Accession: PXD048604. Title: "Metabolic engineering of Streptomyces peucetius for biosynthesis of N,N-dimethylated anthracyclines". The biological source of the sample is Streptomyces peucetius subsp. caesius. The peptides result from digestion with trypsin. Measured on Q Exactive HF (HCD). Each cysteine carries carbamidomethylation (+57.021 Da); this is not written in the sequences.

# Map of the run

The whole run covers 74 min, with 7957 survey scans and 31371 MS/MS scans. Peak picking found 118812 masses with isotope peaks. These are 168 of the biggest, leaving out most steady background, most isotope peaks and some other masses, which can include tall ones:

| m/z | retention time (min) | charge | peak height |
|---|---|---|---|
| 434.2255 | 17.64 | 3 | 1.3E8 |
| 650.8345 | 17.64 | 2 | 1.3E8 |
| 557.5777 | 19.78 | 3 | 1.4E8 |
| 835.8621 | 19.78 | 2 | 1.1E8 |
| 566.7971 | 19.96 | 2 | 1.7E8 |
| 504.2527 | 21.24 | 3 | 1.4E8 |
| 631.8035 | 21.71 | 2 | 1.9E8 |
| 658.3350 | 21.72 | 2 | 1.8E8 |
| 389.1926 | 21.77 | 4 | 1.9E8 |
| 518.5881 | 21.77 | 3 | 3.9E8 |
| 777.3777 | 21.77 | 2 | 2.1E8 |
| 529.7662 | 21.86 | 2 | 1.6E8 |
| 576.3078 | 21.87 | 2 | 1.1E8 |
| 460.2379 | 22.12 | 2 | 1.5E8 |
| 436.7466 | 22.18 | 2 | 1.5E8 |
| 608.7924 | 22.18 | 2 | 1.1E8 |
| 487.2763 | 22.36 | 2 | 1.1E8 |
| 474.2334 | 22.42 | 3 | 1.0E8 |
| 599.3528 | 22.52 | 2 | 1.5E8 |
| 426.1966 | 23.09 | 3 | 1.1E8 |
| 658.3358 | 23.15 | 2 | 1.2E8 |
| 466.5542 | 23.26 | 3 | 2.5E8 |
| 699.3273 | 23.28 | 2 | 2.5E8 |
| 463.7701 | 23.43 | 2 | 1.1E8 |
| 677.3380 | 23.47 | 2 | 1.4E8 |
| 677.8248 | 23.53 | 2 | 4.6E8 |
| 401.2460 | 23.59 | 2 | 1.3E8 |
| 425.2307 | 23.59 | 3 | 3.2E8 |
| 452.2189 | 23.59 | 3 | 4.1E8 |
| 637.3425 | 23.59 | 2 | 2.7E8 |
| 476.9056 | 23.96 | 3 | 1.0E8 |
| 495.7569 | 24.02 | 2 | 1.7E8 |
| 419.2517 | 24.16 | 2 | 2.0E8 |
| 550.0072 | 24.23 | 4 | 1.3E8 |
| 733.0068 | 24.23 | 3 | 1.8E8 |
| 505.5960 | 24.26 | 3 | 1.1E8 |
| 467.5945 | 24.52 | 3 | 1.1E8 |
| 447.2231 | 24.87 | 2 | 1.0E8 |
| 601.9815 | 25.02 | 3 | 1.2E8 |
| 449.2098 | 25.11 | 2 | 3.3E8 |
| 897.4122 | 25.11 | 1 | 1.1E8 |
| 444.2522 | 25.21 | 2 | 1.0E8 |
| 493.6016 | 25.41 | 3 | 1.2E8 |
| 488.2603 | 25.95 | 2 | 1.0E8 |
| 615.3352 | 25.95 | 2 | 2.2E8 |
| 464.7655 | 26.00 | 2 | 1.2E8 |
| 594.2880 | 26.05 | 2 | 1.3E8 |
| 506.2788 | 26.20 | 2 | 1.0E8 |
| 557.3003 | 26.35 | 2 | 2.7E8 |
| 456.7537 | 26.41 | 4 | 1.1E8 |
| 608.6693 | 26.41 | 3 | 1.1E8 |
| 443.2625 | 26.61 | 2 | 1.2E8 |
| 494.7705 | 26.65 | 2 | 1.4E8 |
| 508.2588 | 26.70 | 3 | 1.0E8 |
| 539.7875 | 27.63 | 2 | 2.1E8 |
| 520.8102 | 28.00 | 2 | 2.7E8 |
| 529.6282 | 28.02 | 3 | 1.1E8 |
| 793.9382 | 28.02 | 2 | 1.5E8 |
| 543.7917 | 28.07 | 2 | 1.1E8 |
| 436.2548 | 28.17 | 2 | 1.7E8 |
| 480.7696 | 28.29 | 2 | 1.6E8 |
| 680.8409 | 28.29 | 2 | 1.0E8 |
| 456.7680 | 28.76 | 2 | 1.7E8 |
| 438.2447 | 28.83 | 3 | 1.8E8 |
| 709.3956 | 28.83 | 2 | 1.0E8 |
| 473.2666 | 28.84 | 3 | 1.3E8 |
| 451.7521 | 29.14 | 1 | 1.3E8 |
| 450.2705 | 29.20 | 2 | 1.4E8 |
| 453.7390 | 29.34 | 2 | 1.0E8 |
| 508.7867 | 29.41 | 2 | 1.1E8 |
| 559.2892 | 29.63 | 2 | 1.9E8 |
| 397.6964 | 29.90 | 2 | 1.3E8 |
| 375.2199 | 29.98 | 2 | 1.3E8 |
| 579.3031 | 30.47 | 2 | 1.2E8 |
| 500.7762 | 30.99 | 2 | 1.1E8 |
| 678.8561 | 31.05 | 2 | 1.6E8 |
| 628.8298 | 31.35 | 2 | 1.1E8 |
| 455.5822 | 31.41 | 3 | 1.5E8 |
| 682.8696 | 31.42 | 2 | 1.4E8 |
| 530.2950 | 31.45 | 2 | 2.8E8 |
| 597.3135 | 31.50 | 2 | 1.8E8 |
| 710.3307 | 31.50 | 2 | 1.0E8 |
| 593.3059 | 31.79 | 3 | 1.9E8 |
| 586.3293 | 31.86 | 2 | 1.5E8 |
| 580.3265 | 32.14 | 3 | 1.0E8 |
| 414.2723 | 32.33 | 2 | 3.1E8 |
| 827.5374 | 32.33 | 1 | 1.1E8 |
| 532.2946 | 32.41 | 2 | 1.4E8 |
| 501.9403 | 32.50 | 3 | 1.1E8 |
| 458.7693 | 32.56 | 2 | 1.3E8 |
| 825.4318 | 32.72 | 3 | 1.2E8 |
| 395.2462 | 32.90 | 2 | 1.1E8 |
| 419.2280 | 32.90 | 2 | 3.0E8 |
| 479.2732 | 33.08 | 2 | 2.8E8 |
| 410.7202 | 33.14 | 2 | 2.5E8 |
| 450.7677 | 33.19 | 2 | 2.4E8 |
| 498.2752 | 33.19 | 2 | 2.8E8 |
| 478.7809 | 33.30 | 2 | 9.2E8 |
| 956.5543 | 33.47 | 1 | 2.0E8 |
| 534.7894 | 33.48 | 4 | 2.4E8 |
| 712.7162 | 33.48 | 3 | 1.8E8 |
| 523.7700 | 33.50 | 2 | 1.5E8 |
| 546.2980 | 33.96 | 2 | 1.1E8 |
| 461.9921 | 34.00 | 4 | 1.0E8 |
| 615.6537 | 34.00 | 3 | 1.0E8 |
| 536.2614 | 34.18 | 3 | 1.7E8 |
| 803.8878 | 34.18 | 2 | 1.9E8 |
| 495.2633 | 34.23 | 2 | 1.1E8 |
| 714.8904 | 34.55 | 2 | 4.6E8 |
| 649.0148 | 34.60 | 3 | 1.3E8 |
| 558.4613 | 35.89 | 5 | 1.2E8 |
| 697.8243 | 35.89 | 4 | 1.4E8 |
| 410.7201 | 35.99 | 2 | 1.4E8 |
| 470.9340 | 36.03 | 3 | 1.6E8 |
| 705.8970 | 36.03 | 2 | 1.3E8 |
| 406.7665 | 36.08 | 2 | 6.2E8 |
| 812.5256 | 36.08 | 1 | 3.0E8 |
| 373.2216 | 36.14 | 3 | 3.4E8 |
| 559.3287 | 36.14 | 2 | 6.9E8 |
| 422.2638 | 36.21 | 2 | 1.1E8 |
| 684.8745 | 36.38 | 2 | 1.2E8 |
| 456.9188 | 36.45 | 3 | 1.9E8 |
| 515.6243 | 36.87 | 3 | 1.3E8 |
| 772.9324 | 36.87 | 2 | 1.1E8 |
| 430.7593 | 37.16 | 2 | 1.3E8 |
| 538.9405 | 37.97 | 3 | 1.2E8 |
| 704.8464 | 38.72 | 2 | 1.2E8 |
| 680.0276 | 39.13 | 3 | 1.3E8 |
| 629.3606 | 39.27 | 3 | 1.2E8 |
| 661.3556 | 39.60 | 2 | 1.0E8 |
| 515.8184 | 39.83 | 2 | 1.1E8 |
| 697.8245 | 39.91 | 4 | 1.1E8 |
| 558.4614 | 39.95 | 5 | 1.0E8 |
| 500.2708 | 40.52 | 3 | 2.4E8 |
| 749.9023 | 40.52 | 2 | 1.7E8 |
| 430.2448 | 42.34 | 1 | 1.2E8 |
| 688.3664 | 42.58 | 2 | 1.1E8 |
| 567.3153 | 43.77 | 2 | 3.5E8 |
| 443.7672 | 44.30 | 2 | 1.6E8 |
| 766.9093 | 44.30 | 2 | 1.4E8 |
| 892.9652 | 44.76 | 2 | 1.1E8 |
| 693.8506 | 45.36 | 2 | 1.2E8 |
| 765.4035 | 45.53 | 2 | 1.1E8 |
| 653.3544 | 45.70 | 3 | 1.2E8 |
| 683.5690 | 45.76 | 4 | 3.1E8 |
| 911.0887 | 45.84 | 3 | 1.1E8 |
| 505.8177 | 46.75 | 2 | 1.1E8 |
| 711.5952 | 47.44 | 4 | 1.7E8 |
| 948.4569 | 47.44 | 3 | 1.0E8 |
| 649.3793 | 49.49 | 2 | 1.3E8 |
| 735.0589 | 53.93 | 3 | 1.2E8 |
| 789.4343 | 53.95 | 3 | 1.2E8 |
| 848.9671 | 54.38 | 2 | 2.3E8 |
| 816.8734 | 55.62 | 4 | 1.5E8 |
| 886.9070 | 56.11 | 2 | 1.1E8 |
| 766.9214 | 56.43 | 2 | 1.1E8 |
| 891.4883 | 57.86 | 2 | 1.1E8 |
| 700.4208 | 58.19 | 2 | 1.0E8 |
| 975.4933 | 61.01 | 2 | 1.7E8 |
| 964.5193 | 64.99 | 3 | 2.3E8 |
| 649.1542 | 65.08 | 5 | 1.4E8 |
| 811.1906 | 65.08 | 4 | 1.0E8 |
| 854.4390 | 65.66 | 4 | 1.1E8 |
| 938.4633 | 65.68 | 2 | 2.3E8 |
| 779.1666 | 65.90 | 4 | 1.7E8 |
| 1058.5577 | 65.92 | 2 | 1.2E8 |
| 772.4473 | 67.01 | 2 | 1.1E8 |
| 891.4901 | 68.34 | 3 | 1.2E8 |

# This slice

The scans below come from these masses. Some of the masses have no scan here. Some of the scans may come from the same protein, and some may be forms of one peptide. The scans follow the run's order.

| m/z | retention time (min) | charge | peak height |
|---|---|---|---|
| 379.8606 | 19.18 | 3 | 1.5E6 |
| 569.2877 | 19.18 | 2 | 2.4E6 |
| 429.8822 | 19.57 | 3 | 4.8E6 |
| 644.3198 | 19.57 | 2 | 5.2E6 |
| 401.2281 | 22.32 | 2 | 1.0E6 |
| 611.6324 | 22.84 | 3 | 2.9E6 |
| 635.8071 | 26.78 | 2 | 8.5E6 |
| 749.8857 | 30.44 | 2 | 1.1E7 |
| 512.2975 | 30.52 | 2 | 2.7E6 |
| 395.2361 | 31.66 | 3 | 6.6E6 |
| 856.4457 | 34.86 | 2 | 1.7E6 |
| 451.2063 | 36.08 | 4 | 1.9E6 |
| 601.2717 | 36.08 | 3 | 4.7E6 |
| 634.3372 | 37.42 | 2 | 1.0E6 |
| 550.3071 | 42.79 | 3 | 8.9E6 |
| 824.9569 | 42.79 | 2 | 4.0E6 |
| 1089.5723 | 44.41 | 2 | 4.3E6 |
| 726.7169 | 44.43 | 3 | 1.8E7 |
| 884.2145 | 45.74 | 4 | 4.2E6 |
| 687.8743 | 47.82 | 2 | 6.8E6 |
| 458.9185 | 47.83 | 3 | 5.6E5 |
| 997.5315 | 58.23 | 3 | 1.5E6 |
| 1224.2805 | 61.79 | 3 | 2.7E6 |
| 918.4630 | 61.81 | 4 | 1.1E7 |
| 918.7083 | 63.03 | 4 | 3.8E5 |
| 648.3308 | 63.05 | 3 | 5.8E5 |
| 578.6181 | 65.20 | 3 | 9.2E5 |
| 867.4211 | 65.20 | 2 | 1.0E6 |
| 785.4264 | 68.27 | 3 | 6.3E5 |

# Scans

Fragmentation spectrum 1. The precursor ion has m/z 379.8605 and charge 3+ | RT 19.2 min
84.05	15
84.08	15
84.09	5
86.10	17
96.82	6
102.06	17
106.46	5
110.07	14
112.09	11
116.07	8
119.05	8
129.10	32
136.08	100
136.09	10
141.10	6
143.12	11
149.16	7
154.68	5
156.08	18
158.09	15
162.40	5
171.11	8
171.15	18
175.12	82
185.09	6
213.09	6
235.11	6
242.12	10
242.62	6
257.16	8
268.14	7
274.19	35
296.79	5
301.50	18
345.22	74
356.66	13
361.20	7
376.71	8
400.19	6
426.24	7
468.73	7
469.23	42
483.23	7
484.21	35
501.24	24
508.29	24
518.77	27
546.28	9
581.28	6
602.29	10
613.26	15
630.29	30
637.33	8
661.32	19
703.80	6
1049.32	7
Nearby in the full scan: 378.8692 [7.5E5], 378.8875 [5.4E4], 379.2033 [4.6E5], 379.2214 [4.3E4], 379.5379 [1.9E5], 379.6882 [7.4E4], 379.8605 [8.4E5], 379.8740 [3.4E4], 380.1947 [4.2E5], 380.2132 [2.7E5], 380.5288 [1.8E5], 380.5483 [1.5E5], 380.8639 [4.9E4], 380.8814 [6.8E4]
Peptide call: QRTDEYAVR (confidence 99%)
Fragment ions: immonium Y (136.08), y_1 (175.12), y_3 (345.22), y_2 (274.19), b_4-NH3 (484.21), b_5 (630.29), b_4 (501.24), y_4 (508.29), immonium E (102.06), b_5-NH3 (613.26), immonium E-H2O (84.05), y_1-NH3 (158.09), int(AV-CO) (143.12), immonium R-NH3 (112.09), b_4-H2O^2+ (242.12), a_5 (602.29), y_2-NH3 (257.16), y_5 (637.33), int(AV) (171.11), b_4-H2O (483.23), b_2-NH3 (268.14), int(YA) (235.11)

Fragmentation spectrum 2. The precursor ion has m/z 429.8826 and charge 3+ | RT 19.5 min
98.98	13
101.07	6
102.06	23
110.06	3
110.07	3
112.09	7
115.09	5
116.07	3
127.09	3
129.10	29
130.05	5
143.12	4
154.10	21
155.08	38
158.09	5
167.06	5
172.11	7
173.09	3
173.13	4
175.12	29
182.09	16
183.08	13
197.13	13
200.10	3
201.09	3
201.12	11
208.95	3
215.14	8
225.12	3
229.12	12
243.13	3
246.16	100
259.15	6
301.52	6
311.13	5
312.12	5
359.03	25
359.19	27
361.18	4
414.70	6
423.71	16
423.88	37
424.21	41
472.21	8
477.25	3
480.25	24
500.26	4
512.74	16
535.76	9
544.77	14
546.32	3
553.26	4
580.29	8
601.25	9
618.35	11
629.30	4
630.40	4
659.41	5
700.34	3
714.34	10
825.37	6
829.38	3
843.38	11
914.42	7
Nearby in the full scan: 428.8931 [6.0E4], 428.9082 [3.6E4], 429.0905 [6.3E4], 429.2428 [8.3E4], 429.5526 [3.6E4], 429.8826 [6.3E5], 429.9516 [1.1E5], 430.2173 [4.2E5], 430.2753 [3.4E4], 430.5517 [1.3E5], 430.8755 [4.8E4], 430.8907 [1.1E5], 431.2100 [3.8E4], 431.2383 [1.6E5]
Peptide call: QAELEAERDAR (confidence 99%)
Protein: Phenylalanine--tRNA ligase alpha subunit (pheS, A0ABY6I2P5)
Fragment ions: y_2 (246.16), p-H2O^3+ 13C (424.21), p-H2O^3+ (423.88), y_1 (175.12), y_6^2+ (359.19), y_8^2+ (480.25), immonium E (102.06), b_9-H2O^2+ (512.74), y_7^2+ (423.71), b_2-H2O (182.09), y_9^2+ (544.77), b_2-NH3 (183.08), y_9-H2O^2+ (535.76), y_10^2+ (580.29), int(AERD) (472.21), int(EL-CO) (215.14), immonium R-NH3 (112.09), a_2 (172.11), a_1 (101.07), y_4^2+ (259.15), y_7-H2O^2+ (414.70), y_1-NH3 (158.09), b_3-H2O (311.13), b_3-NH3 (312.12), y_5-NH3 (629.30), y_3 (361.18), b_5-H2O (553.26), y_4-NH3 (500.26), int(EL) (243.13), y_7-NH3 (829.38), y_6-NH3 (700.34), b_2 (200.10), int(EL-H2O) (225.12), int(AE) (201.09), int(AE-CO) (173.09)

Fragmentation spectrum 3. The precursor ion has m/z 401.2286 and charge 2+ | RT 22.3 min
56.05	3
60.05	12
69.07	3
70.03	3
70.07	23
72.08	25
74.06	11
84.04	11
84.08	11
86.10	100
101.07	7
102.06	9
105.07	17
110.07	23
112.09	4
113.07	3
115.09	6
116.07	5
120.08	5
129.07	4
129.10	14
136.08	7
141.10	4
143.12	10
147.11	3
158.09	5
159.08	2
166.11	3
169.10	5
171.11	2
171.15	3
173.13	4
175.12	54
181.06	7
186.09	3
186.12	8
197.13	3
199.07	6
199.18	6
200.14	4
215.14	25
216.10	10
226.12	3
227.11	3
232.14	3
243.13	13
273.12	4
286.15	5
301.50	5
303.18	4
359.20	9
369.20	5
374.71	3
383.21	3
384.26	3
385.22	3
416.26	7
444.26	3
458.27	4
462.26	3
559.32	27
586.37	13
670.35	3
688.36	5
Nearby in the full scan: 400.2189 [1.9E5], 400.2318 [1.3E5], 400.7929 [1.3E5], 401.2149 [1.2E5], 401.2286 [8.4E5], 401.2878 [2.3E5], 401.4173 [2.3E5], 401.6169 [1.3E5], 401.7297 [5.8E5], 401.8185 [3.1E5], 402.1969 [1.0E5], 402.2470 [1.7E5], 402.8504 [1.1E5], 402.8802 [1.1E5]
Peptide call: IETVSRP (confidence 95%)
Fragment ions: immonium L/I (86.10), y_5 (559.32), a_2 (215.14), immonium V (72.08), immonium P (70.07), b_2 (243.13), immonium S (60.05), immonium E-H2O (84.04), immonium T (74.06), y_3 (359.20), immonium E (102.06), y_1 (116.07), y_6 (688.36), y_4 (458.27), immonium R-NH3 (112.09), y_6-H2O (670.35), int(TVSR) (444.26)

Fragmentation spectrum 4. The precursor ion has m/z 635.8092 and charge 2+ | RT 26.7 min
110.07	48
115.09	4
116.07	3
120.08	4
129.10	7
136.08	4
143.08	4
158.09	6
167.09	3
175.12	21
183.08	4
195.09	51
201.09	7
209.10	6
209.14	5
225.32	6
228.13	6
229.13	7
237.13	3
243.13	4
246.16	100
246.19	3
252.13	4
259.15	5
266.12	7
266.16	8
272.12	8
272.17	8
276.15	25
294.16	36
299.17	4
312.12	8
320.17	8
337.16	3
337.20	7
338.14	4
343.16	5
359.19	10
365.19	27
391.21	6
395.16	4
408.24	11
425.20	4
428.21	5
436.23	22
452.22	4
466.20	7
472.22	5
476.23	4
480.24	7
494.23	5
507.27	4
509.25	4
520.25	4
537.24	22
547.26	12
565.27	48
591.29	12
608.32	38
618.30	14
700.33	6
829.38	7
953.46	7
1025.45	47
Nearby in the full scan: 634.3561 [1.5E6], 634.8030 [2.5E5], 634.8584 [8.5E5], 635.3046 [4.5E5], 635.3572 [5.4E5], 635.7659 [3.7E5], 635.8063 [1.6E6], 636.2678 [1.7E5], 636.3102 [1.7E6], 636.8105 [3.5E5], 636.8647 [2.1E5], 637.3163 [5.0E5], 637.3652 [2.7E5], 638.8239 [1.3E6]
Compared with scan 2, this peptide measures about 17.02 Da lighter. The peaks in common include that scan's y_1, y_2 and y_6^2+. Shifted by that mass: that scan's b_2 to 183.08.
Peptide call: [-17.0265]-QAELEAERDAR (confidence 98%)
Protein: Phenylalanine--tRNA ligase alpha subunit (pheS, A0ABY6I2P5)
Fragment ions: y_2 (246.16), b_9 (1025.45), y_1 (175.12), y_6^2+ (359.19), b_3 (312.12), y_7-NH3 (829.38), y_2-NH3 (229.13), y_1-NH3 (158.09), b_4 (425.20), b_2 (183.08)

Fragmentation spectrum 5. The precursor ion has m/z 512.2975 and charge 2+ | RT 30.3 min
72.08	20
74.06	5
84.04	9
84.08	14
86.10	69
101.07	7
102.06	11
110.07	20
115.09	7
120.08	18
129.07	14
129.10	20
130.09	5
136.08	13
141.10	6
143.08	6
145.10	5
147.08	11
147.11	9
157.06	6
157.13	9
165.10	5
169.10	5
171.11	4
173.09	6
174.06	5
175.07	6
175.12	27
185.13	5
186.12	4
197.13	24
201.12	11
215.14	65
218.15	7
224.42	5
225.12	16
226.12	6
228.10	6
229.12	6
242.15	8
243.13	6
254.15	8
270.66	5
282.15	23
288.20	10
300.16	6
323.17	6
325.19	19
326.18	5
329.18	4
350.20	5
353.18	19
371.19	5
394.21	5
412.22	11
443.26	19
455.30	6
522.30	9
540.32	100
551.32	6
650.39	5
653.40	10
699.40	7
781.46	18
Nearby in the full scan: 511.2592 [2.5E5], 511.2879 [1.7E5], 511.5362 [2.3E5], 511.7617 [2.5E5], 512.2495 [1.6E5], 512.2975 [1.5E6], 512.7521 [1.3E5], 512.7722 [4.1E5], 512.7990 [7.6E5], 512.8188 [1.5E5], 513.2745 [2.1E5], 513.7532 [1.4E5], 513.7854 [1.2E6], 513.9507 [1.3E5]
Peptide call: EIGALPPQAK (confidence 99%)
Protein: Phenylalanine--tRNA ligase alpha subunit (pheS, A0ABY6I2P5)
Fragment ions: y_5 (540.32), immonium L/I (86.10), a_2 (215.14), b_3-H2O (282.15), y_1-H2O (129.10), y_4 (443.26), b_4-H2O (353.18), y_8 (781.46), b_2-H2O (225.12), immonium K-NH3 (84.08), int(GA) (129.07), y_2-NH3 (201.12), a_1 (102.06), y_6 (653.40), int(AL-CO) (157.13), immonium E-H2O (84.04), y_1 (147.11), int(IGA) (242.15), immonium Q (101.07), y_2 (218.15), int(PPQ) (323.17), b_2 (243.13), int(PQ) (226.12), b_3 (300.16), int(AL) (185.13), int(PPQA) (394.21), y_1-NH3 (130.09), b_4 (371.19), y_5^2+ (270.66), int(IG) (171.11), y_3-NH3 (329.18)

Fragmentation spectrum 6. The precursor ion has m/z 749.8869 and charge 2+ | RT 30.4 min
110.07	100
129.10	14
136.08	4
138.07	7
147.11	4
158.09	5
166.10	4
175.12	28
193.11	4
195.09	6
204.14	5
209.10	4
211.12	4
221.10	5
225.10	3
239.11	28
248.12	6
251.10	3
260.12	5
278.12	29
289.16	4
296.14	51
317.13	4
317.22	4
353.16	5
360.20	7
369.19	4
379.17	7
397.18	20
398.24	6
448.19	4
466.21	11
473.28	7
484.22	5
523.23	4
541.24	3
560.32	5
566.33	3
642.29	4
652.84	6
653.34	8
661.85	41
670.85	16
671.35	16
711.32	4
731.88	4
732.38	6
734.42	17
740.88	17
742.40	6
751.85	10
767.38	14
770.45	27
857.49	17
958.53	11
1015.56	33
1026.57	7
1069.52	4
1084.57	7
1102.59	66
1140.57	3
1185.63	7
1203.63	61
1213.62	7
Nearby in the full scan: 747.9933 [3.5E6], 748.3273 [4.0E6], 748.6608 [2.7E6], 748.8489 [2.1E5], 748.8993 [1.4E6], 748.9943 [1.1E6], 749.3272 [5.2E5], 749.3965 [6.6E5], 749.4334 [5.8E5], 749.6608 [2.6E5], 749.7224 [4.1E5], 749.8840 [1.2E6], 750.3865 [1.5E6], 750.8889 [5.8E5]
Peptide call: SAHTSGTSPLSLANR (confidence 99%)
Protein: Phenylalanine--tRNA ligase alpha subunit (pheS, A0ABY6I2P5)
Fragment ions: immonium H (110.07), y_11 (1102.59), y_12 (1203.63), b_3 (296.14), y_13-H2O^2+ (661.85), y_10 (1015.56), b_3-H2O (278.12), int(HT) (239.11), y_1 (175.12), y_7 (770.45), b_4 (397.18), y_8 (857.49), p-H2O^2+ (740.88), y_13^2+ 13C (671.35), y_13^2+ (670.85), b_5-H2O (466.21), y_9 (958.53), y_11-H2O (1084.57), y_3 (360.20), b_4-H2O (379.17), y_4 (473.28), y_12-H2O (1185.63), int(HT-H2O) (221.10), b_5 (484.22), y_1-NH3 (158.09), y_5 (560.32), int(AH) (209.10), a_4 (369.19), b_6-H2O (523.23), int(HT-CO) (211.12), y_2 (289.16), b_7 (642.29), b_6 (541.24)

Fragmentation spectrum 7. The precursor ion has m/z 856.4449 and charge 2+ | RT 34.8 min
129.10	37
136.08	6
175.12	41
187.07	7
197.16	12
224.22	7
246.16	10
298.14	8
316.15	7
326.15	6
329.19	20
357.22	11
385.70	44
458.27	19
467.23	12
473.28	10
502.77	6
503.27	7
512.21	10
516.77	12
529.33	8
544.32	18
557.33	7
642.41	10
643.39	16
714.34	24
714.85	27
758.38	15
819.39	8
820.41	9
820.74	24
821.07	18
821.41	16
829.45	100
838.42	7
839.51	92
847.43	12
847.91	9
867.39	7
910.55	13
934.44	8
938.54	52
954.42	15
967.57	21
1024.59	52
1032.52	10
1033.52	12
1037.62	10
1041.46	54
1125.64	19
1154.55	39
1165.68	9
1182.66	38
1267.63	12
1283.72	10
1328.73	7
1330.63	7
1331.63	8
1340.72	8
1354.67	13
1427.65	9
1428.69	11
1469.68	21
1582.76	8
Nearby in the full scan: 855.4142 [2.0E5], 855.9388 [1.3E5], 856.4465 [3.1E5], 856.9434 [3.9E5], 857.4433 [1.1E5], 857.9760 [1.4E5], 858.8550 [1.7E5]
Peptide call: KIDSLISSTQQYGDR via the M+1 peak (confidence 99%)
Fragment ions: y_9 (1041.46), y_1 (175.12), y_10 (1154.55), y_13 (1469.68), y_8 (954.42), y_12 (1354.67), y_11 (1267.63), p-NH3^2+ (847.43), b_3 (357.22), a_5 (529.33), y_14 (1582.76), int(IDS-H2O) (298.14), int(IDS) (316.15), y_7 (867.39), b_5 (557.33), immonium Y (136.08)

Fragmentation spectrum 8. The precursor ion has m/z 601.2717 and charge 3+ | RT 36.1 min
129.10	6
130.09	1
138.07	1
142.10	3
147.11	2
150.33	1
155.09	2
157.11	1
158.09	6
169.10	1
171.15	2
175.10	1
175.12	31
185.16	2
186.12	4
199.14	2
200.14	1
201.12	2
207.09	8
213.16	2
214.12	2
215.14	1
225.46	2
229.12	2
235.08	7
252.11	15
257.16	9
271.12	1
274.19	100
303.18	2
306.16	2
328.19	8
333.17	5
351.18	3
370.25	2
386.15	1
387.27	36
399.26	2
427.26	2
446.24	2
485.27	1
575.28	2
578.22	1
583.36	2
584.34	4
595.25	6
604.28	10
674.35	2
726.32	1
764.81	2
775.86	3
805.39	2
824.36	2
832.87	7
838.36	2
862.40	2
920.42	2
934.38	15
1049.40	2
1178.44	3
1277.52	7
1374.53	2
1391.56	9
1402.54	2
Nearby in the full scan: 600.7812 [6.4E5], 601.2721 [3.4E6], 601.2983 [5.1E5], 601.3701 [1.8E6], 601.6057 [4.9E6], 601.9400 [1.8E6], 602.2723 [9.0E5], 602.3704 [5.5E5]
Peptide call: HNVEDMRDMVEGDVR (confidence 99%)
Protein: Phenylalanine--tRNA ligase alpha subunit (pheS, A0ABY6I2P5)
Fragment ions: y_2 (274.19), y_1 (175.12), b_2 (252.11), y_10^2+ (604.28), y_2-NH3 (257.16), b_2-NH3 (235.08), y_14^2+ (832.87), y_1-NH3 (158.09), b_5 (595.25), b_3-H2O (333.17), int(NV-CO) (186.12), y_13^2+ (775.86), b_3 (351.18), y_4 (446.24), y_8 (920.42), y_7 (805.39), int(VE) (229.12), int(VE-CO) (201.12), y_14-NH3^2+ (824.36), y_5 (575.28), b_13^2+ (764.81), int(NV) (214.12), y_6 (674.35), b_5-NH3 (578.22), y_1-H2O (157.11), y_12^2+ (726.32)

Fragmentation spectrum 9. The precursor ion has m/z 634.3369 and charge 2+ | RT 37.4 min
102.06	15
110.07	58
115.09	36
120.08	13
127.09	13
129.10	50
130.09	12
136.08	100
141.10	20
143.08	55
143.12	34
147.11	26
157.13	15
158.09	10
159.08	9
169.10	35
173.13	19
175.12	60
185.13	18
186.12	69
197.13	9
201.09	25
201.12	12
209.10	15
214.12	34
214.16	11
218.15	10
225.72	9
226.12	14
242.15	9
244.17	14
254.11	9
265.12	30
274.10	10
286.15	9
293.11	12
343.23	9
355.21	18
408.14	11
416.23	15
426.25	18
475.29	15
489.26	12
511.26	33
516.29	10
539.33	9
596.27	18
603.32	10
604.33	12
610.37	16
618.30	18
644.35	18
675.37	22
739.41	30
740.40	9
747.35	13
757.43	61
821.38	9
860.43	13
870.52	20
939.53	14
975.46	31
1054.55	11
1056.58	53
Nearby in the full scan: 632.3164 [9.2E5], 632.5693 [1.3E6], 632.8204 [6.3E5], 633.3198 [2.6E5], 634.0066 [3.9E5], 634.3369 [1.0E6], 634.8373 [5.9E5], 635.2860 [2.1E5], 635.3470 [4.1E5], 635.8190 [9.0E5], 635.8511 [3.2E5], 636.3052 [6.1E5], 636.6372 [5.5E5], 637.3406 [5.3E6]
Peptide call: AAADSLEALAHAK (confidence 99%)
Protein: Phenylalanine--tRNA ligase alpha subunit (pheS, A0ABY6I2P5)
Fragment ions: a_3 (186.12), immonium H (110.07), b_2 (143.08), y_1-H2O (129.10), a_2 (115.09), b_3 (214.12), y_7 (739.41), y_1 (147.11), y_4 (426.25), y_3 (355.21), y_6 (610.37), immonium E (102.06), y_9 (939.53), y_2-NH3 (201.12), y_1-NH3 (130.09), y_10 (1054.55), y_2 (218.15), int(ADS) (274.10), y_5 (539.33)

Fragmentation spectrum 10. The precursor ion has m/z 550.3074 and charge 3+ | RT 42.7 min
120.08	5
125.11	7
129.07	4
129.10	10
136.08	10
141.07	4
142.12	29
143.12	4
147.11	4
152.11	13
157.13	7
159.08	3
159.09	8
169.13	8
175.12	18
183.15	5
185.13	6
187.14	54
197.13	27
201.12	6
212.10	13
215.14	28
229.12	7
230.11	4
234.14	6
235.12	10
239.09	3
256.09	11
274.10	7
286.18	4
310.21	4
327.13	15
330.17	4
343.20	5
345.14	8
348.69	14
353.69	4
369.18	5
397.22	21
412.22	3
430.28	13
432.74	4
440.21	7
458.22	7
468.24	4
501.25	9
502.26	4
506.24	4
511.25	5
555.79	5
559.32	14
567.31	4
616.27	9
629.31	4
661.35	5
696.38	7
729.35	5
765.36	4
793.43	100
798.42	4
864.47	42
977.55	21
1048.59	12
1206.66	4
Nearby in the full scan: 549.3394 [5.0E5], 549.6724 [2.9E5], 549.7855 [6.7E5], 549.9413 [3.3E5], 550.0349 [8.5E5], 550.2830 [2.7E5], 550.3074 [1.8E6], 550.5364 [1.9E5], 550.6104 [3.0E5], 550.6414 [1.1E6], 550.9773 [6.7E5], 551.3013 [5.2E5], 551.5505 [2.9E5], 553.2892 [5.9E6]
Peptide call: LTLDGTALAPHEAAIR (confidence 99%)
Fragment ions: y_7 (793.43), a_2 (187.14), y_8 (864.47), b_2 (215.14), b_2-H2O (197.13), y_7^2+ (397.22), y_9 (977.55), y_1 (175.12), y_6^2+ (348.69), y_5 (559.32), y_4 (430.28), int(GTA-H2O) (212.10), y_10 (1048.59), int(DGT-H2O) (256.09), int(PH) (235.12), int(DGTA) (345.14), int(DGT) (274.10), y_6 (696.38), int(AL-CO) (157.13), int(LD) (229.12), int(LD-CO) (201.12), int(AL) (185.13), int(GTAL) (343.20), y_13^2+ (661.35), int(GTA) (230.11), int(GT-H2O) (141.07), y_8^2+ (432.74), int(PHEAA) (506.24), b_3-H2O (310.21), int(TLD) (330.17), int(TAL) (286.18), y_12 (1206.66), int(GT) (159.08)

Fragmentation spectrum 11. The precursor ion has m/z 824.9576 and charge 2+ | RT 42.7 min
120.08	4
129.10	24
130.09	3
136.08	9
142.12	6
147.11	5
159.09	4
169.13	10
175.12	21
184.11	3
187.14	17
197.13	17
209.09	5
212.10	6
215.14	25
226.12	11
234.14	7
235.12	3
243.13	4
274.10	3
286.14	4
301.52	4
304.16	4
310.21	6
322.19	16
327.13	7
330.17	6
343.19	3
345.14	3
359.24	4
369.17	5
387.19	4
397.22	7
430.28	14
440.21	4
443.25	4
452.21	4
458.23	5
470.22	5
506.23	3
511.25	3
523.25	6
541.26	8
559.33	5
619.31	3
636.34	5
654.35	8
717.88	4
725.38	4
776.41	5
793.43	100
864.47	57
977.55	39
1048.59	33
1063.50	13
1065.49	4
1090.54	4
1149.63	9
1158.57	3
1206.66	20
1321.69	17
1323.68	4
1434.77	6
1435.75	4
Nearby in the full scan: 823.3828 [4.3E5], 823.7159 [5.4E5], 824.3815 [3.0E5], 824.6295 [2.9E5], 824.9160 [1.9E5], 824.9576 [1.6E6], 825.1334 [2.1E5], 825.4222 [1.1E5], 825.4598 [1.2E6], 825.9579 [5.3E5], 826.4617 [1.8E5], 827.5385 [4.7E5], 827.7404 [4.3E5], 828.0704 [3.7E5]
The same neutral mass as scan 10, in a different charge state and at about the same time. Recurring here: that scan's b_2, y_1, y_4, y_7, y_8, y_9, y_10 and y_12.
Peptide call: LTLDGTALAPHEAAIR (confidence 99%)
Fragment ions: y_7 (793.43), y_8 (864.47), y_9 (977.55), y_10 (1048.59), b_2 (215.14), y_1 (175.12), y_12 (1206.66), b_2-H2O (197.13), a_2 (187.14), y_13 (1321.69), y_4 (430.28), y_11 (1149.63), b_7-H2O (654.35), b_3-H2O (310.21), y_14 (1434.77), int(TLD) (330.17), y_7-NH3 (776.41), y_3 (359.24), b_4 (443.25), int(LDG) (286.14), int(TLDG) (387.19), y_14^2+ (717.88), int(DGT) (274.10), int(DGTA) (345.14)

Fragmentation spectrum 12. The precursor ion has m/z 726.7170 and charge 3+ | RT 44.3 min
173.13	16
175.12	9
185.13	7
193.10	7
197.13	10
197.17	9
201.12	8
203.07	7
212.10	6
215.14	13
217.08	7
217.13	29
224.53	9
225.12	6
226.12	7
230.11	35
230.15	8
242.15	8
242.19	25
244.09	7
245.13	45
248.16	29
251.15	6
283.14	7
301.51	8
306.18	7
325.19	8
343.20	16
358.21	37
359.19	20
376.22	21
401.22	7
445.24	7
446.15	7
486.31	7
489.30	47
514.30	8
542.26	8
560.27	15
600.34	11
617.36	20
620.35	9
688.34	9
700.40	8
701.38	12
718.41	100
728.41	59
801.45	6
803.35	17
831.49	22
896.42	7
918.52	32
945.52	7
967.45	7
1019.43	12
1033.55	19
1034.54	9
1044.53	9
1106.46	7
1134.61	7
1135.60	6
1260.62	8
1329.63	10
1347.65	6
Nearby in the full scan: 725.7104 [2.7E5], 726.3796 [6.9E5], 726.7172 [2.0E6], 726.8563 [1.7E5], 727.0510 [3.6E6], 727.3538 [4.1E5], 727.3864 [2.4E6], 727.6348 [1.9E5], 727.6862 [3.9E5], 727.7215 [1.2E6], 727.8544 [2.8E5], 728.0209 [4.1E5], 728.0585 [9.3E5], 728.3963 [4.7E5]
Peptide call: IKPFISDQDTDSITQLQTK (confidence 99%)
Fragment ions: y_6 (718.41), y_4 (489.30), int(PF) (245.13), y_3-H2O (358.21), int(TQ) (230.11), y_8 (918.52), y_2 (248.16), int(PF-CO) (217.13), b_2 (242.19), y_7 (831.49), y_3 (376.22), y_5 (617.36), y_3-NH3 (359.19), y_9 (1033.55), int(IS-CO) (173.13), int(ITQ) (343.20), int(PFISD) (560.27), int(IT) (215.14), y_6-NH3 (701.38), y_5-NH3 (600.34), int(IT-H2O) (197.13), b_12-H2O (1329.63), b_9 (1044.53), int(IS) (201.12), y_6-H2O (700.40), int(QL) (242.15), b_11 (1260.62), int(ITQ-H2O) (325.19), y_2-H2O (230.15), b_4 (486.31), int(DT) (217.08), y_10 (1134.61), int(DQ) (244.09), int(PFIS) (445.24), int(SDQD) (446.15), int(SD) (203.07), b_12 (1347.65), int(TQ-H2O) (212.10), b_7 (801.45)

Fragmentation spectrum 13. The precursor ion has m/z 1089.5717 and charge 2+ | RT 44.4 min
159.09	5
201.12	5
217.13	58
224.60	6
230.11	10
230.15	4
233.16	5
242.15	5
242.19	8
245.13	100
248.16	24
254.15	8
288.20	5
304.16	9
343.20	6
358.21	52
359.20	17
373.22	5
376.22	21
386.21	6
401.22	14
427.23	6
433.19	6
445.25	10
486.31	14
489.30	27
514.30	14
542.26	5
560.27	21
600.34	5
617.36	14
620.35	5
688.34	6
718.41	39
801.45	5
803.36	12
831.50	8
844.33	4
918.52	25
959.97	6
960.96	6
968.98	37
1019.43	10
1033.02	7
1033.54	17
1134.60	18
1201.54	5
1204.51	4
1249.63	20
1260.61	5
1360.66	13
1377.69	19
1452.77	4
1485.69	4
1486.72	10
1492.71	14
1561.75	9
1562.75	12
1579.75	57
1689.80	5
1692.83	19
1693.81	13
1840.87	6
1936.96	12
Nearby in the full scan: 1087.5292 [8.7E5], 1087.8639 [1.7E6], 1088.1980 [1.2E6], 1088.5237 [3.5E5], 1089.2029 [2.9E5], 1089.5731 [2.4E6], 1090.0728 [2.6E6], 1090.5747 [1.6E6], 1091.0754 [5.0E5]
Same neutral mass as scan 12, in a different charge state and at about the same time. The peaks in common include that scan's y_2, y_3, y_4, y_5, y_6, y_7, y_8 and y_10.
Peptide call: IKPFISDQDTDSITQLQTK (confidence 99%)
Fragment ions: int(PF) (245.13), int(PF-CO) (217.13), y_14 (1579.75), y_3-H2O (358.21), y_6 (718.41), y_17^2+ (968.98), y_4 (489.30), y_8 (918.52), y_2 (248.16), int(PFISD) (560.27), y_3 (376.22), y_11 (1249.63), y_12 (1377.69), y_15 (1692.83), y_10 (1134.60), y_3-NH3 (359.20), b_4 (486.31), y_13 (1492.71), y_5 (617.36), y_12-NH3 (1360.66), y_17 (1936.96), int(PFIS) (445.25), int(TQ) (230.11), y_7 (831.50), b_2 (242.19), y_18^2+ (1033.02), int(ITQ) (343.20), y_17-H2O^2+ (959.97), b_11 (1260.61), y_5-NH3 (600.34), int(QL) (242.15), int(IS) (201.12), int(KPF) (373.22), b_7 (801.45), y_2-H2O (230.15)

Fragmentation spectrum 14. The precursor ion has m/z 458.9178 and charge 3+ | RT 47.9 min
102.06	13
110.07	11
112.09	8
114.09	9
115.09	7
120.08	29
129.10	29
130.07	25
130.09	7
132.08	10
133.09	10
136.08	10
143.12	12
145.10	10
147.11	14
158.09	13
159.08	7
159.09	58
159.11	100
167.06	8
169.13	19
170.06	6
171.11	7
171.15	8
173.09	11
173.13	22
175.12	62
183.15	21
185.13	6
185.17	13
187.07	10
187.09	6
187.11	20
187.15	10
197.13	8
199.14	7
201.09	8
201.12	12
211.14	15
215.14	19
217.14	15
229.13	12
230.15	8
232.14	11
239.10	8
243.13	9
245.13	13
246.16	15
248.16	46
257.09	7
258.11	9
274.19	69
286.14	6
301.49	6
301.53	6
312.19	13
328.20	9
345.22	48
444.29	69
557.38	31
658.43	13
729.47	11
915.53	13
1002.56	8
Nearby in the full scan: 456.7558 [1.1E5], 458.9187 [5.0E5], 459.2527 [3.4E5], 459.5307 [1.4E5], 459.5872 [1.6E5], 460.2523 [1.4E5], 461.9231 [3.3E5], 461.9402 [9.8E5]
Peptide call: SVWSGEATLVVAR (confidence 99%)
Protein: ATP synthase epsilon chain (atpC, A0ABY6ICH5)
Fragment ions: a_2 (159.11), y_4 (444.29), y_1 (175.12), immonium W (159.09), y_3 (345.22), y_5 (557.38), b_2 (187.11), int(TL) (215.14), y_2 (246.16), immonium E (102.06), y_6 (658.43), y_1-NH3 (158.09), y_9 (915.53), y_2-NH3 (229.13), int(VA-CO) (143.12), y_7 (729.47), int(AT) (173.09), int(GE) (187.07), int(AT-CO) (145.10), int(TL-CO) (187.15), int(GEA) (258.11), y_3-NH3 (328.20), int(EA) (201.09), int(VV-CO) (171.15), y_10 (1002.56), immonium R-NH3 (112.09), int(TL-H2O) (197.13), int(VA) (171.11), int(VV) (199.14), int(GE-CO) (159.08)

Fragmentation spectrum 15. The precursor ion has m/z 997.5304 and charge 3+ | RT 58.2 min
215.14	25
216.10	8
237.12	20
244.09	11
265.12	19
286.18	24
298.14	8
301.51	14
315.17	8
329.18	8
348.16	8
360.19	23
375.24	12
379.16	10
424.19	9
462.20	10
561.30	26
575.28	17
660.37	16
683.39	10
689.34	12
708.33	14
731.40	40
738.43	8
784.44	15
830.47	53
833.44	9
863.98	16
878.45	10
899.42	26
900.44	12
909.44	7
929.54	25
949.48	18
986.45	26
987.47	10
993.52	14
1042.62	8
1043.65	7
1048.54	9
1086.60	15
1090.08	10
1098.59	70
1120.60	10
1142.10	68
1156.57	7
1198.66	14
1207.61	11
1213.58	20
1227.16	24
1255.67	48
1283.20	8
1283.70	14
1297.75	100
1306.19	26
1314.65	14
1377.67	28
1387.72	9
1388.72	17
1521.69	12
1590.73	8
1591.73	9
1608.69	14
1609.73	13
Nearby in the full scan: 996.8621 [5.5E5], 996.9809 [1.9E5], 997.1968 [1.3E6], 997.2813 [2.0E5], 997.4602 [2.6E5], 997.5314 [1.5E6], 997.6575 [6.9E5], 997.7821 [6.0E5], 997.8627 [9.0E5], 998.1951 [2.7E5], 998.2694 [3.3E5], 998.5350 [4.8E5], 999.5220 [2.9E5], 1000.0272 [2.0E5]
Peptide call: ITYTGGLSPLGSDRGTDGPTLVVAVGETVR via the M+2 peak (confidence 99%)
Fragment ions: y_13 (1297.75), y_22^2+ (1098.59), y_23^2+ (1142.10), y_8 (830.47), y_26^2+ (1255.67), y_7 (731.40), y_27^2+ (1306.19), y_5 (561.30), b_2 (215.14), y_9 (929.54), y_25^2+ (1227.16), b_3-H2O (360.19), int(TY-CO) (237.12), int(TY) (265.12), b_6-H2O (575.28), y_17^2+ (863.98), y_6 (660.37), y_24^2+ (1198.66), y_20^2+ (993.52), y_3 (375.24), int(YTGG) (379.16), y_22-NH3^2+ (1090.08), b_23-H2O^2+ (1120.60), y_28^2+ (1387.72), y_10 (1042.62), int(TGG) (216.10), int(TGGL) (329.18)

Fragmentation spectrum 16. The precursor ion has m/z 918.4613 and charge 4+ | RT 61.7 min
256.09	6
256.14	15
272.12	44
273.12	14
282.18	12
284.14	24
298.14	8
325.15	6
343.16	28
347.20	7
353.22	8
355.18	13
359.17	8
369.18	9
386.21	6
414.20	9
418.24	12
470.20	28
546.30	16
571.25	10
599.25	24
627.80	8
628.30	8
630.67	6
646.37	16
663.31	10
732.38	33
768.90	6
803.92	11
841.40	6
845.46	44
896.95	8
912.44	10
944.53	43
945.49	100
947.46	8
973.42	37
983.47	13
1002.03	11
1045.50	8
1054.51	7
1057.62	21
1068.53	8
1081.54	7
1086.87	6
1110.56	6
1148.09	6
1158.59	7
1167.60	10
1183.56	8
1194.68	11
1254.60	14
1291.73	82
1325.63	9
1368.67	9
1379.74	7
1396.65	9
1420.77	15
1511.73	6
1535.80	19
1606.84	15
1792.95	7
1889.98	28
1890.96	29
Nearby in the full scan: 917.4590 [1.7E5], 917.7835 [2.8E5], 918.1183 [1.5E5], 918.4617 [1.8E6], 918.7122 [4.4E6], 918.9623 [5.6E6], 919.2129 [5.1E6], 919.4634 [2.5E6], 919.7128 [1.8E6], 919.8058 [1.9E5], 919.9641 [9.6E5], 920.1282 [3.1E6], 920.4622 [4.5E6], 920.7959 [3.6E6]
Peptide call: AAEAADCAGRPLAAANSALPWADEPHLVLWQAATR (confidence 99%)
Fragment ions: y_16^2+ (945.49), y_11 (1291.73), y_7 (845.46), b_3 (272.12), y_8 (944.53), b_10 (973.42), y_6 (732.38), y_16 (1889.98), int(PWAD) (470.20), b_4 (343.16), int(PW) (284.14), int(PWADE) (599.25), y_9 (1057.62), y_13 (1535.80), y_11^2+ (646.37), y_5 (546.30), y_12 (1420.77), y_14 (1606.84), int(PW-CO) (256.14), int(ANS) (273.12), b_13 (1254.60), int(PWA) (355.18), y_4 (418.24), int(PLA) (282.18), y_17^2+ (1002.03), y_10 (1194.68), y_14^2+ (803.92), b_14^2+ (663.31), b_5 (414.20), b_14 (1325.63), a_15 (1368.67), b_15 (1396.65), y_15^2+ (896.95), b_12 (1183.56), b_13^2+ 13C (628.30), int(PLAA) (353.22), b_22^2+ (1068.53), b_13^2+ (627.80), y_3 (347.20), b_4-H2O (325.15), y_16^3+ (630.67)

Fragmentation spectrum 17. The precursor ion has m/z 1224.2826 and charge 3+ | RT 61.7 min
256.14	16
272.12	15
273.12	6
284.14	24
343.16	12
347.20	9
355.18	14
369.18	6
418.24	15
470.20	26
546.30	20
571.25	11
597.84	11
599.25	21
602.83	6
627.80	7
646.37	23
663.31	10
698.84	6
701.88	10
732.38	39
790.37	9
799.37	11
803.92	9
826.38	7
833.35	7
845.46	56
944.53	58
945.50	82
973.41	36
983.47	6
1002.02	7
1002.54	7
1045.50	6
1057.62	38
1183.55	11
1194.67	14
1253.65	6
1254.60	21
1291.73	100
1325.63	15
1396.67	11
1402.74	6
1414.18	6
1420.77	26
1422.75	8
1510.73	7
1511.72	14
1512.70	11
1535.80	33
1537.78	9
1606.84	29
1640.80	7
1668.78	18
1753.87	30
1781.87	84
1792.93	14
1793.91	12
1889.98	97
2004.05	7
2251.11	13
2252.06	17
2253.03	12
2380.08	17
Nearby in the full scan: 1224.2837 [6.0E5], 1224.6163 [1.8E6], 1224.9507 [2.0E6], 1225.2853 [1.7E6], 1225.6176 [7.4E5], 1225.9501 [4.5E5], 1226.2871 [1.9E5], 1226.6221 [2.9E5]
Same neutral mass as scan 16, in a different charge state and at about the same time. Shared peaks include that scan's y_11^2+, y_12, y_13, y_14, y_14^2+, y_16, y_16^2+ and y_17^2+.
Peptide call: AAEAADCAGRPLAAANSALPWADEPHLVLWQAATR (confidence 99%)
Fragment ions: y_11 (1291.73), y_16 (1889.98), b_19 (1781.87), y_16^2+ (945.50), y_8 (944.53), y_7 (845.46), y_6 (732.38), y_9 (1057.62), b_10 (973.41), y_13 (1535.80), a_19 (1753.87), y_14 (1606.84), y_12 (1420.77), int(PWAD) (470.20), int(PW) (284.14), y_11^2+ (646.37), b_13 (1254.60), int(PWADE) (599.25), y_5 (546.30), b_18 (1668.78), b_24 (2380.08), int(PW-CO) (256.14), b_3 (272.12), y_4 (418.24), b_14 (1325.63), int(PWA) (355.18), y_15 (1792.93), y_10 (1194.67), b_4 (343.16), b_15 (1396.67), b_12 (1183.55), b_17^2+ (799.37), y_10^2+ (597.84), b_14^2+ (663.31), y_12-H2O^2+ (701.88), y_3 (347.20), b_17-H2O^2+ (790.37), y_14^2+ (803.92), b_18-NH3^2+ (826.38), b_16 (1510.73), y_17^2+ (1002.02), b_13^2+ (627.80), b_15^2+ (698.84), int(ANS) (273.12)

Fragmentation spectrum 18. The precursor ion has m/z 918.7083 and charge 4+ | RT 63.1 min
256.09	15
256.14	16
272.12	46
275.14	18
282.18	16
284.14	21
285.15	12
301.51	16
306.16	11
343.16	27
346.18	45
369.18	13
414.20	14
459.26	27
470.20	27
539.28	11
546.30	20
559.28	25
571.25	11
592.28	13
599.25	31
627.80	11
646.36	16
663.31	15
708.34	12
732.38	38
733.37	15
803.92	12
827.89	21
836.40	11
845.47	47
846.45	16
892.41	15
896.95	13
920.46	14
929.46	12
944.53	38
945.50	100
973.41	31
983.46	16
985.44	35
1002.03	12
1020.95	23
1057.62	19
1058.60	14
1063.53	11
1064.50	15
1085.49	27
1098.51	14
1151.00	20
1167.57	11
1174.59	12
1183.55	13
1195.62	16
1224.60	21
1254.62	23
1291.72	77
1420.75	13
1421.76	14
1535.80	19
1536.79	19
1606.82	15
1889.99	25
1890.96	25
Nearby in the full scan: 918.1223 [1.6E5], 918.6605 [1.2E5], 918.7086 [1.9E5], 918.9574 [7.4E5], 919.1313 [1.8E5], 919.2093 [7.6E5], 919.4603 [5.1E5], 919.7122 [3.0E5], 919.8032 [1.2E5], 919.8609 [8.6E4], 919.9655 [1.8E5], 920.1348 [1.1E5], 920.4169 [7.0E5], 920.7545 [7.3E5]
Relative to scan 17, this peptide measures about 0.98 Da heavier. Shared peaks include scan 17's y_11^2+, y_12, y_13, y_14, y_14^2+, y_16, y_16^2+ and y_17^2+.
Peptide call: AAEAADCAGRPLAAAN[+0.9840]SALPWADEPHLVLWQAATR (confidence 90%); alternatively AAEAADCAGRPLAAANSALPWADEPHLVLWQAATR via the M+1 peak (confidence 5%)
The extra dalton could be deamidation or an isotope peak.
Fragment ions for the first candidate: y_16^2+ (945.50), y_11 (1291.72), y_7 (845.47), b_3 (272.12), y_8 (944.53), y_6 (732.38), b_10 (973.41), int(PWADE) (599.25), int(PWAD) (470.20), b_4 (343.16), y_16 (1889.99), int(PW) (284.14), p^3+ (1224.60), y_5 (546.30), y_13 13C (1536.79), y_9 (1057.62), y_13 (1535.80), y_11^2+ (646.36), int(PW-CO) (256.14), int(PLA) (282.18), y_14 (1606.82), b_14^2+ (663.31), b_5 (414.20), y_12 13C (1421.76), y_15^2+ (896.95), b_12^2+ (592.28), b_12 (1183.55), y_12 (1420.75), y_17^2+ (1002.03), y_14^2+ (803.92), b_13^2+ (627.80), int(PLAAAN[+0.9840]) (539.28)

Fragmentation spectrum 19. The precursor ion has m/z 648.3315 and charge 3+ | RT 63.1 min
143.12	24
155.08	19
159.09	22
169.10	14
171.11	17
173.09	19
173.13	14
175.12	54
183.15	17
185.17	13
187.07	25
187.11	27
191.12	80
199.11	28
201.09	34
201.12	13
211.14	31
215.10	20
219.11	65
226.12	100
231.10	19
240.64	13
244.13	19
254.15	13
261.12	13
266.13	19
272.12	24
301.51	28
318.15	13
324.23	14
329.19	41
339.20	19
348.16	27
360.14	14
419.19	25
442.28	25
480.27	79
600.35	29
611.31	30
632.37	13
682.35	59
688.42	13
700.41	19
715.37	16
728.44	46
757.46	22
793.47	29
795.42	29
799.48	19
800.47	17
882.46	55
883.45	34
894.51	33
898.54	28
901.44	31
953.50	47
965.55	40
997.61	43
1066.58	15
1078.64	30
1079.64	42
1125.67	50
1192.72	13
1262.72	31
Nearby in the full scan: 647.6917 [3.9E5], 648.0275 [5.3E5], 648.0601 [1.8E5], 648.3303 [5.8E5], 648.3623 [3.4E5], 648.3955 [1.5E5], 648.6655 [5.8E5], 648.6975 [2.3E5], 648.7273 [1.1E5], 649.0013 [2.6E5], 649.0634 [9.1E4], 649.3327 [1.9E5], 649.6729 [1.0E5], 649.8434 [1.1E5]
Peptide call: FAEAVTEELASLAMPHAR (confidence 99%)
Fragment ions: a_2 (191.12), y_4 (480.27), b_2 (219.11), y_6 (682.35), y_8 (882.46), y_1 (175.12), y_9 (953.50), y_5 (611.31), y_7 (795.42), b_3 (348.16), b_4 (419.19), int(AEA) (272.12), y_10 (1066.58), int(TEE) (360.14), y_4^2+ (240.64)

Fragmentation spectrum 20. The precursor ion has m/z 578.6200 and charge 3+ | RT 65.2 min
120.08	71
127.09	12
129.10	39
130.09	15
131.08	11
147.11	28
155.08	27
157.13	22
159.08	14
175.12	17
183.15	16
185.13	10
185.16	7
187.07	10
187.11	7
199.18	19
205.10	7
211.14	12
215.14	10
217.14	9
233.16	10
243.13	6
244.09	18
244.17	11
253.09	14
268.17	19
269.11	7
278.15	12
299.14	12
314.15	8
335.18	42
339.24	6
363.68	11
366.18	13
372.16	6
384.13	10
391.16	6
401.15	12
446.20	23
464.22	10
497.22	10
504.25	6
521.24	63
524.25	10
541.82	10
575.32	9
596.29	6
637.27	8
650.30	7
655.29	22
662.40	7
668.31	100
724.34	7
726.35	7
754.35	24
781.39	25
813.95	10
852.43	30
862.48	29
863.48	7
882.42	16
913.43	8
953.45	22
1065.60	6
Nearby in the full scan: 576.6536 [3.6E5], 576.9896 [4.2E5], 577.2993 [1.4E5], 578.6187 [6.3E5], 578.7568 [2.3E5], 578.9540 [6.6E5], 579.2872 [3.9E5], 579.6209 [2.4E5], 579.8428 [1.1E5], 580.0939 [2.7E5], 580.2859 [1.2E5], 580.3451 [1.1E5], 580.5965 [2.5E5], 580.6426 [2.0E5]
Peptide call: GTLDHMVQALFGEGMK (confidence 99%)
Protein: Phenylalanine--tRNA ligase alpha subunit (pheS, A0ABY6I2P5)
Fragment ions: y_6 (668.31), immonium F (120.08), y_5 (521.24), y_3 (335.18), y_1-H2O (129.10), y_8 (852.43), y_1 (147.11), y_7 (781.39), b_7 (754.35), y_4-H2O (446.20), int(AL-CO) (157.13), b_9 (953.45), b_6 (655.29), int(GEG) (244.09), b_8 (882.42), y_1-NH3 (130.09), int(DH) (253.09), b_2 (159.08), int(LDH) (366.18), y_2 (278.15), a_2 (131.08), a_3 (244.17), int(AL) (185.13), b_5 (524.25), y_4 (464.22), int(LDHM) (497.22), int(TL) (215.14), int(GE) (187.07), int(DHM) (384.13), b_6-H2O (637.27), int(FG) (205.10), y_6-H2O (650.30), int(HM) (269.11), int(FGEG) (391.16)

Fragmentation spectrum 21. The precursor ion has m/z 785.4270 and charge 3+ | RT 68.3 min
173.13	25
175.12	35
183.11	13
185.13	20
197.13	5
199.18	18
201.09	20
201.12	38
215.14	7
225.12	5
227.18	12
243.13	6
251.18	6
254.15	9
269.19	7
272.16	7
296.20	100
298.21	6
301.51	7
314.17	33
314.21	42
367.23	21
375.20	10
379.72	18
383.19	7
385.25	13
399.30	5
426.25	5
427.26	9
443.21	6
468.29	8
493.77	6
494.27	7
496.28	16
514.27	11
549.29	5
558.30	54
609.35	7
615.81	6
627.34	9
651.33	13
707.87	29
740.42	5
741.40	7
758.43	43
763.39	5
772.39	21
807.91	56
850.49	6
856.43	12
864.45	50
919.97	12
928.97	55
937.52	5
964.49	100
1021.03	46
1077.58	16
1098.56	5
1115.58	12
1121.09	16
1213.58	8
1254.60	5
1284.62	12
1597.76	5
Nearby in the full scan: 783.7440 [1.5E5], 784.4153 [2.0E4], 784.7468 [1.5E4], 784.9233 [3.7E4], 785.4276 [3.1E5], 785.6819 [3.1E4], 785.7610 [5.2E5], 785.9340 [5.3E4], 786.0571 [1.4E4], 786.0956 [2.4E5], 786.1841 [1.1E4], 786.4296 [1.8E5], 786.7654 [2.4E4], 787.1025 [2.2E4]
Peptide call: LSLLAEIAELADEIDVQRAER (confidence 99%)
Protein: ATP synthase epsilon chain (atpC, A0ABY6ICH5)
Fragment ions: y_17^2+ (964.49), b_3-H2O (296.20), y_14^2+ (807.91), y_16^2+ (928.97), y_9^2+ (558.30), y_15^2+ (864.45), y_18^2+ (1021.03), y_6 (758.43), b_3 (314.21), b_2 (201.12), y_1 (175.12), int(LAE) (314.17), y_12^2+ (707.87), a_2 (173.13), y_13^2+ (772.39), int(AE) (201.09), int(LA) (185.13), y_6^2+ (379.72), int(LL-CO) (199.18), y_20^2+ (1121.09), y_19^2+ (1077.58), y_11^2+ (651.33), b_2-H2O (183.11), int(LL) (227.18), y_9 (1115.58), y_7-NH3 (856.43), y_11-NH3 (1284.62), y_16-H2O^2+ (919.97), y_4-NH3 (514.27), y_3 (375.20), int(LLAE) (427.26), y_10-NH3 (1213.58), int(EI-CO) (215.14), y_8^2+ 13C (494.27), y_6-NH3 (741.40), y_8^2+ (493.77), int(EIAE) (443.21), y_10^2+ (615.81), int(LLA) (298.21), int(EI) (243.13), y_9-NH3 (1098.56), y_13-H2O^2+ (763.39), y_9-H2O^2+ (549.29), y_6-H2O (740.42), int(EI-H2O) (225.12)

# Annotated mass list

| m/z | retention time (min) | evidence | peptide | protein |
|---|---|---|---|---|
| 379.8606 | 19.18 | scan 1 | QRTDEYAVR | - |
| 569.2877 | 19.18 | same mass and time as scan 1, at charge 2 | QRTDEYAVR | - |
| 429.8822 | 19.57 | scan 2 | QAELEAERDAR | pheS |
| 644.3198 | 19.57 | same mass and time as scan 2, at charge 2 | QAELEAERDAR | pheS |
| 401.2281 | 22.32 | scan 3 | IETVSRP | - |
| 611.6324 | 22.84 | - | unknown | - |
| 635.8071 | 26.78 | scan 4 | [-17.0265]-QAELEAERDAR | pheS |
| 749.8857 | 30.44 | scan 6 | SAHTSGTSPLSLANR | pheS |
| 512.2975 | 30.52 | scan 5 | EIGALPPQAK | pheS |
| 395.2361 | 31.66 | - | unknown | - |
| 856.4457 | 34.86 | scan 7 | KIDSLISSTQQYGDR via the M+1 peak | - |
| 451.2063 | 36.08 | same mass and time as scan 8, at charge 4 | HNVEDMRDMVEGDVR | pheS |
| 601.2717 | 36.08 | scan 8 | HNVEDMRDMVEGDVR | pheS |
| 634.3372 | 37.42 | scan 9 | AAADSLEALAHAK | pheS |
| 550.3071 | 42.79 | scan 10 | LTLDGTALAPHEAAIR | - |
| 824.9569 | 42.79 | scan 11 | LTLDGTALAPHEAAIR | - |
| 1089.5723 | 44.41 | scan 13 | IKPFISDQDTDSITQLQTK | - |
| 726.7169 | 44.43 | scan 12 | IKPFISDQDTDSITQLQTK | - |
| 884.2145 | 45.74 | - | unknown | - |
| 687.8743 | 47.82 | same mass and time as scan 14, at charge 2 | SVWSGEATLVVAR | atpC |
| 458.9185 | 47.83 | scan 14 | SVWSGEATLVVAR | atpC |
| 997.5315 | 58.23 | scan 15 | ITYTGGLSPLGSDRGTDGPTLVVAVGETVR via the M+2 peak | - |
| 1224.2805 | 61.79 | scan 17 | AAEAADCAGRPLAAANSALPWADEPHLVLWQAATR | - |
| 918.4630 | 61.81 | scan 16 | AAEAADCAGRPLAAANSALPWADEPHLVLWQAATR | - |
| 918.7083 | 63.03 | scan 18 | AAEAADCAGRPLAAAN[+0.9840]SALPWADEPHLVLWQAATR | - |
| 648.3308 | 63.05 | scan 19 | FAEAVTEELASLAMPHAR | - |
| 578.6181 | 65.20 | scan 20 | GTLDHMVQALFGEGMK | pheS |
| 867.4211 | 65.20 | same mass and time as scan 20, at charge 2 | GTLDHMVQALFGEGMK | pheS |
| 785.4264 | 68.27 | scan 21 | LSLLAEIAELADEIDVQRAER | atpC |

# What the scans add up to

- Scans 2, 4, 5, 6, 8, 9 and 20: 6 peptides of Phenylalanine--tRNA ligase alpha subunit (pheS, A0ABY6I2P5). These scans cover residues 33-70, 92-102, 250-265 and 350-364 of its 373 residues.
- Scans 14 and 21: 2 peptides of ATP synthase epsilon chain (atpC, A0ABY6ICH5). These scans cover residues 15-27 and 77-97 of its 124 residues.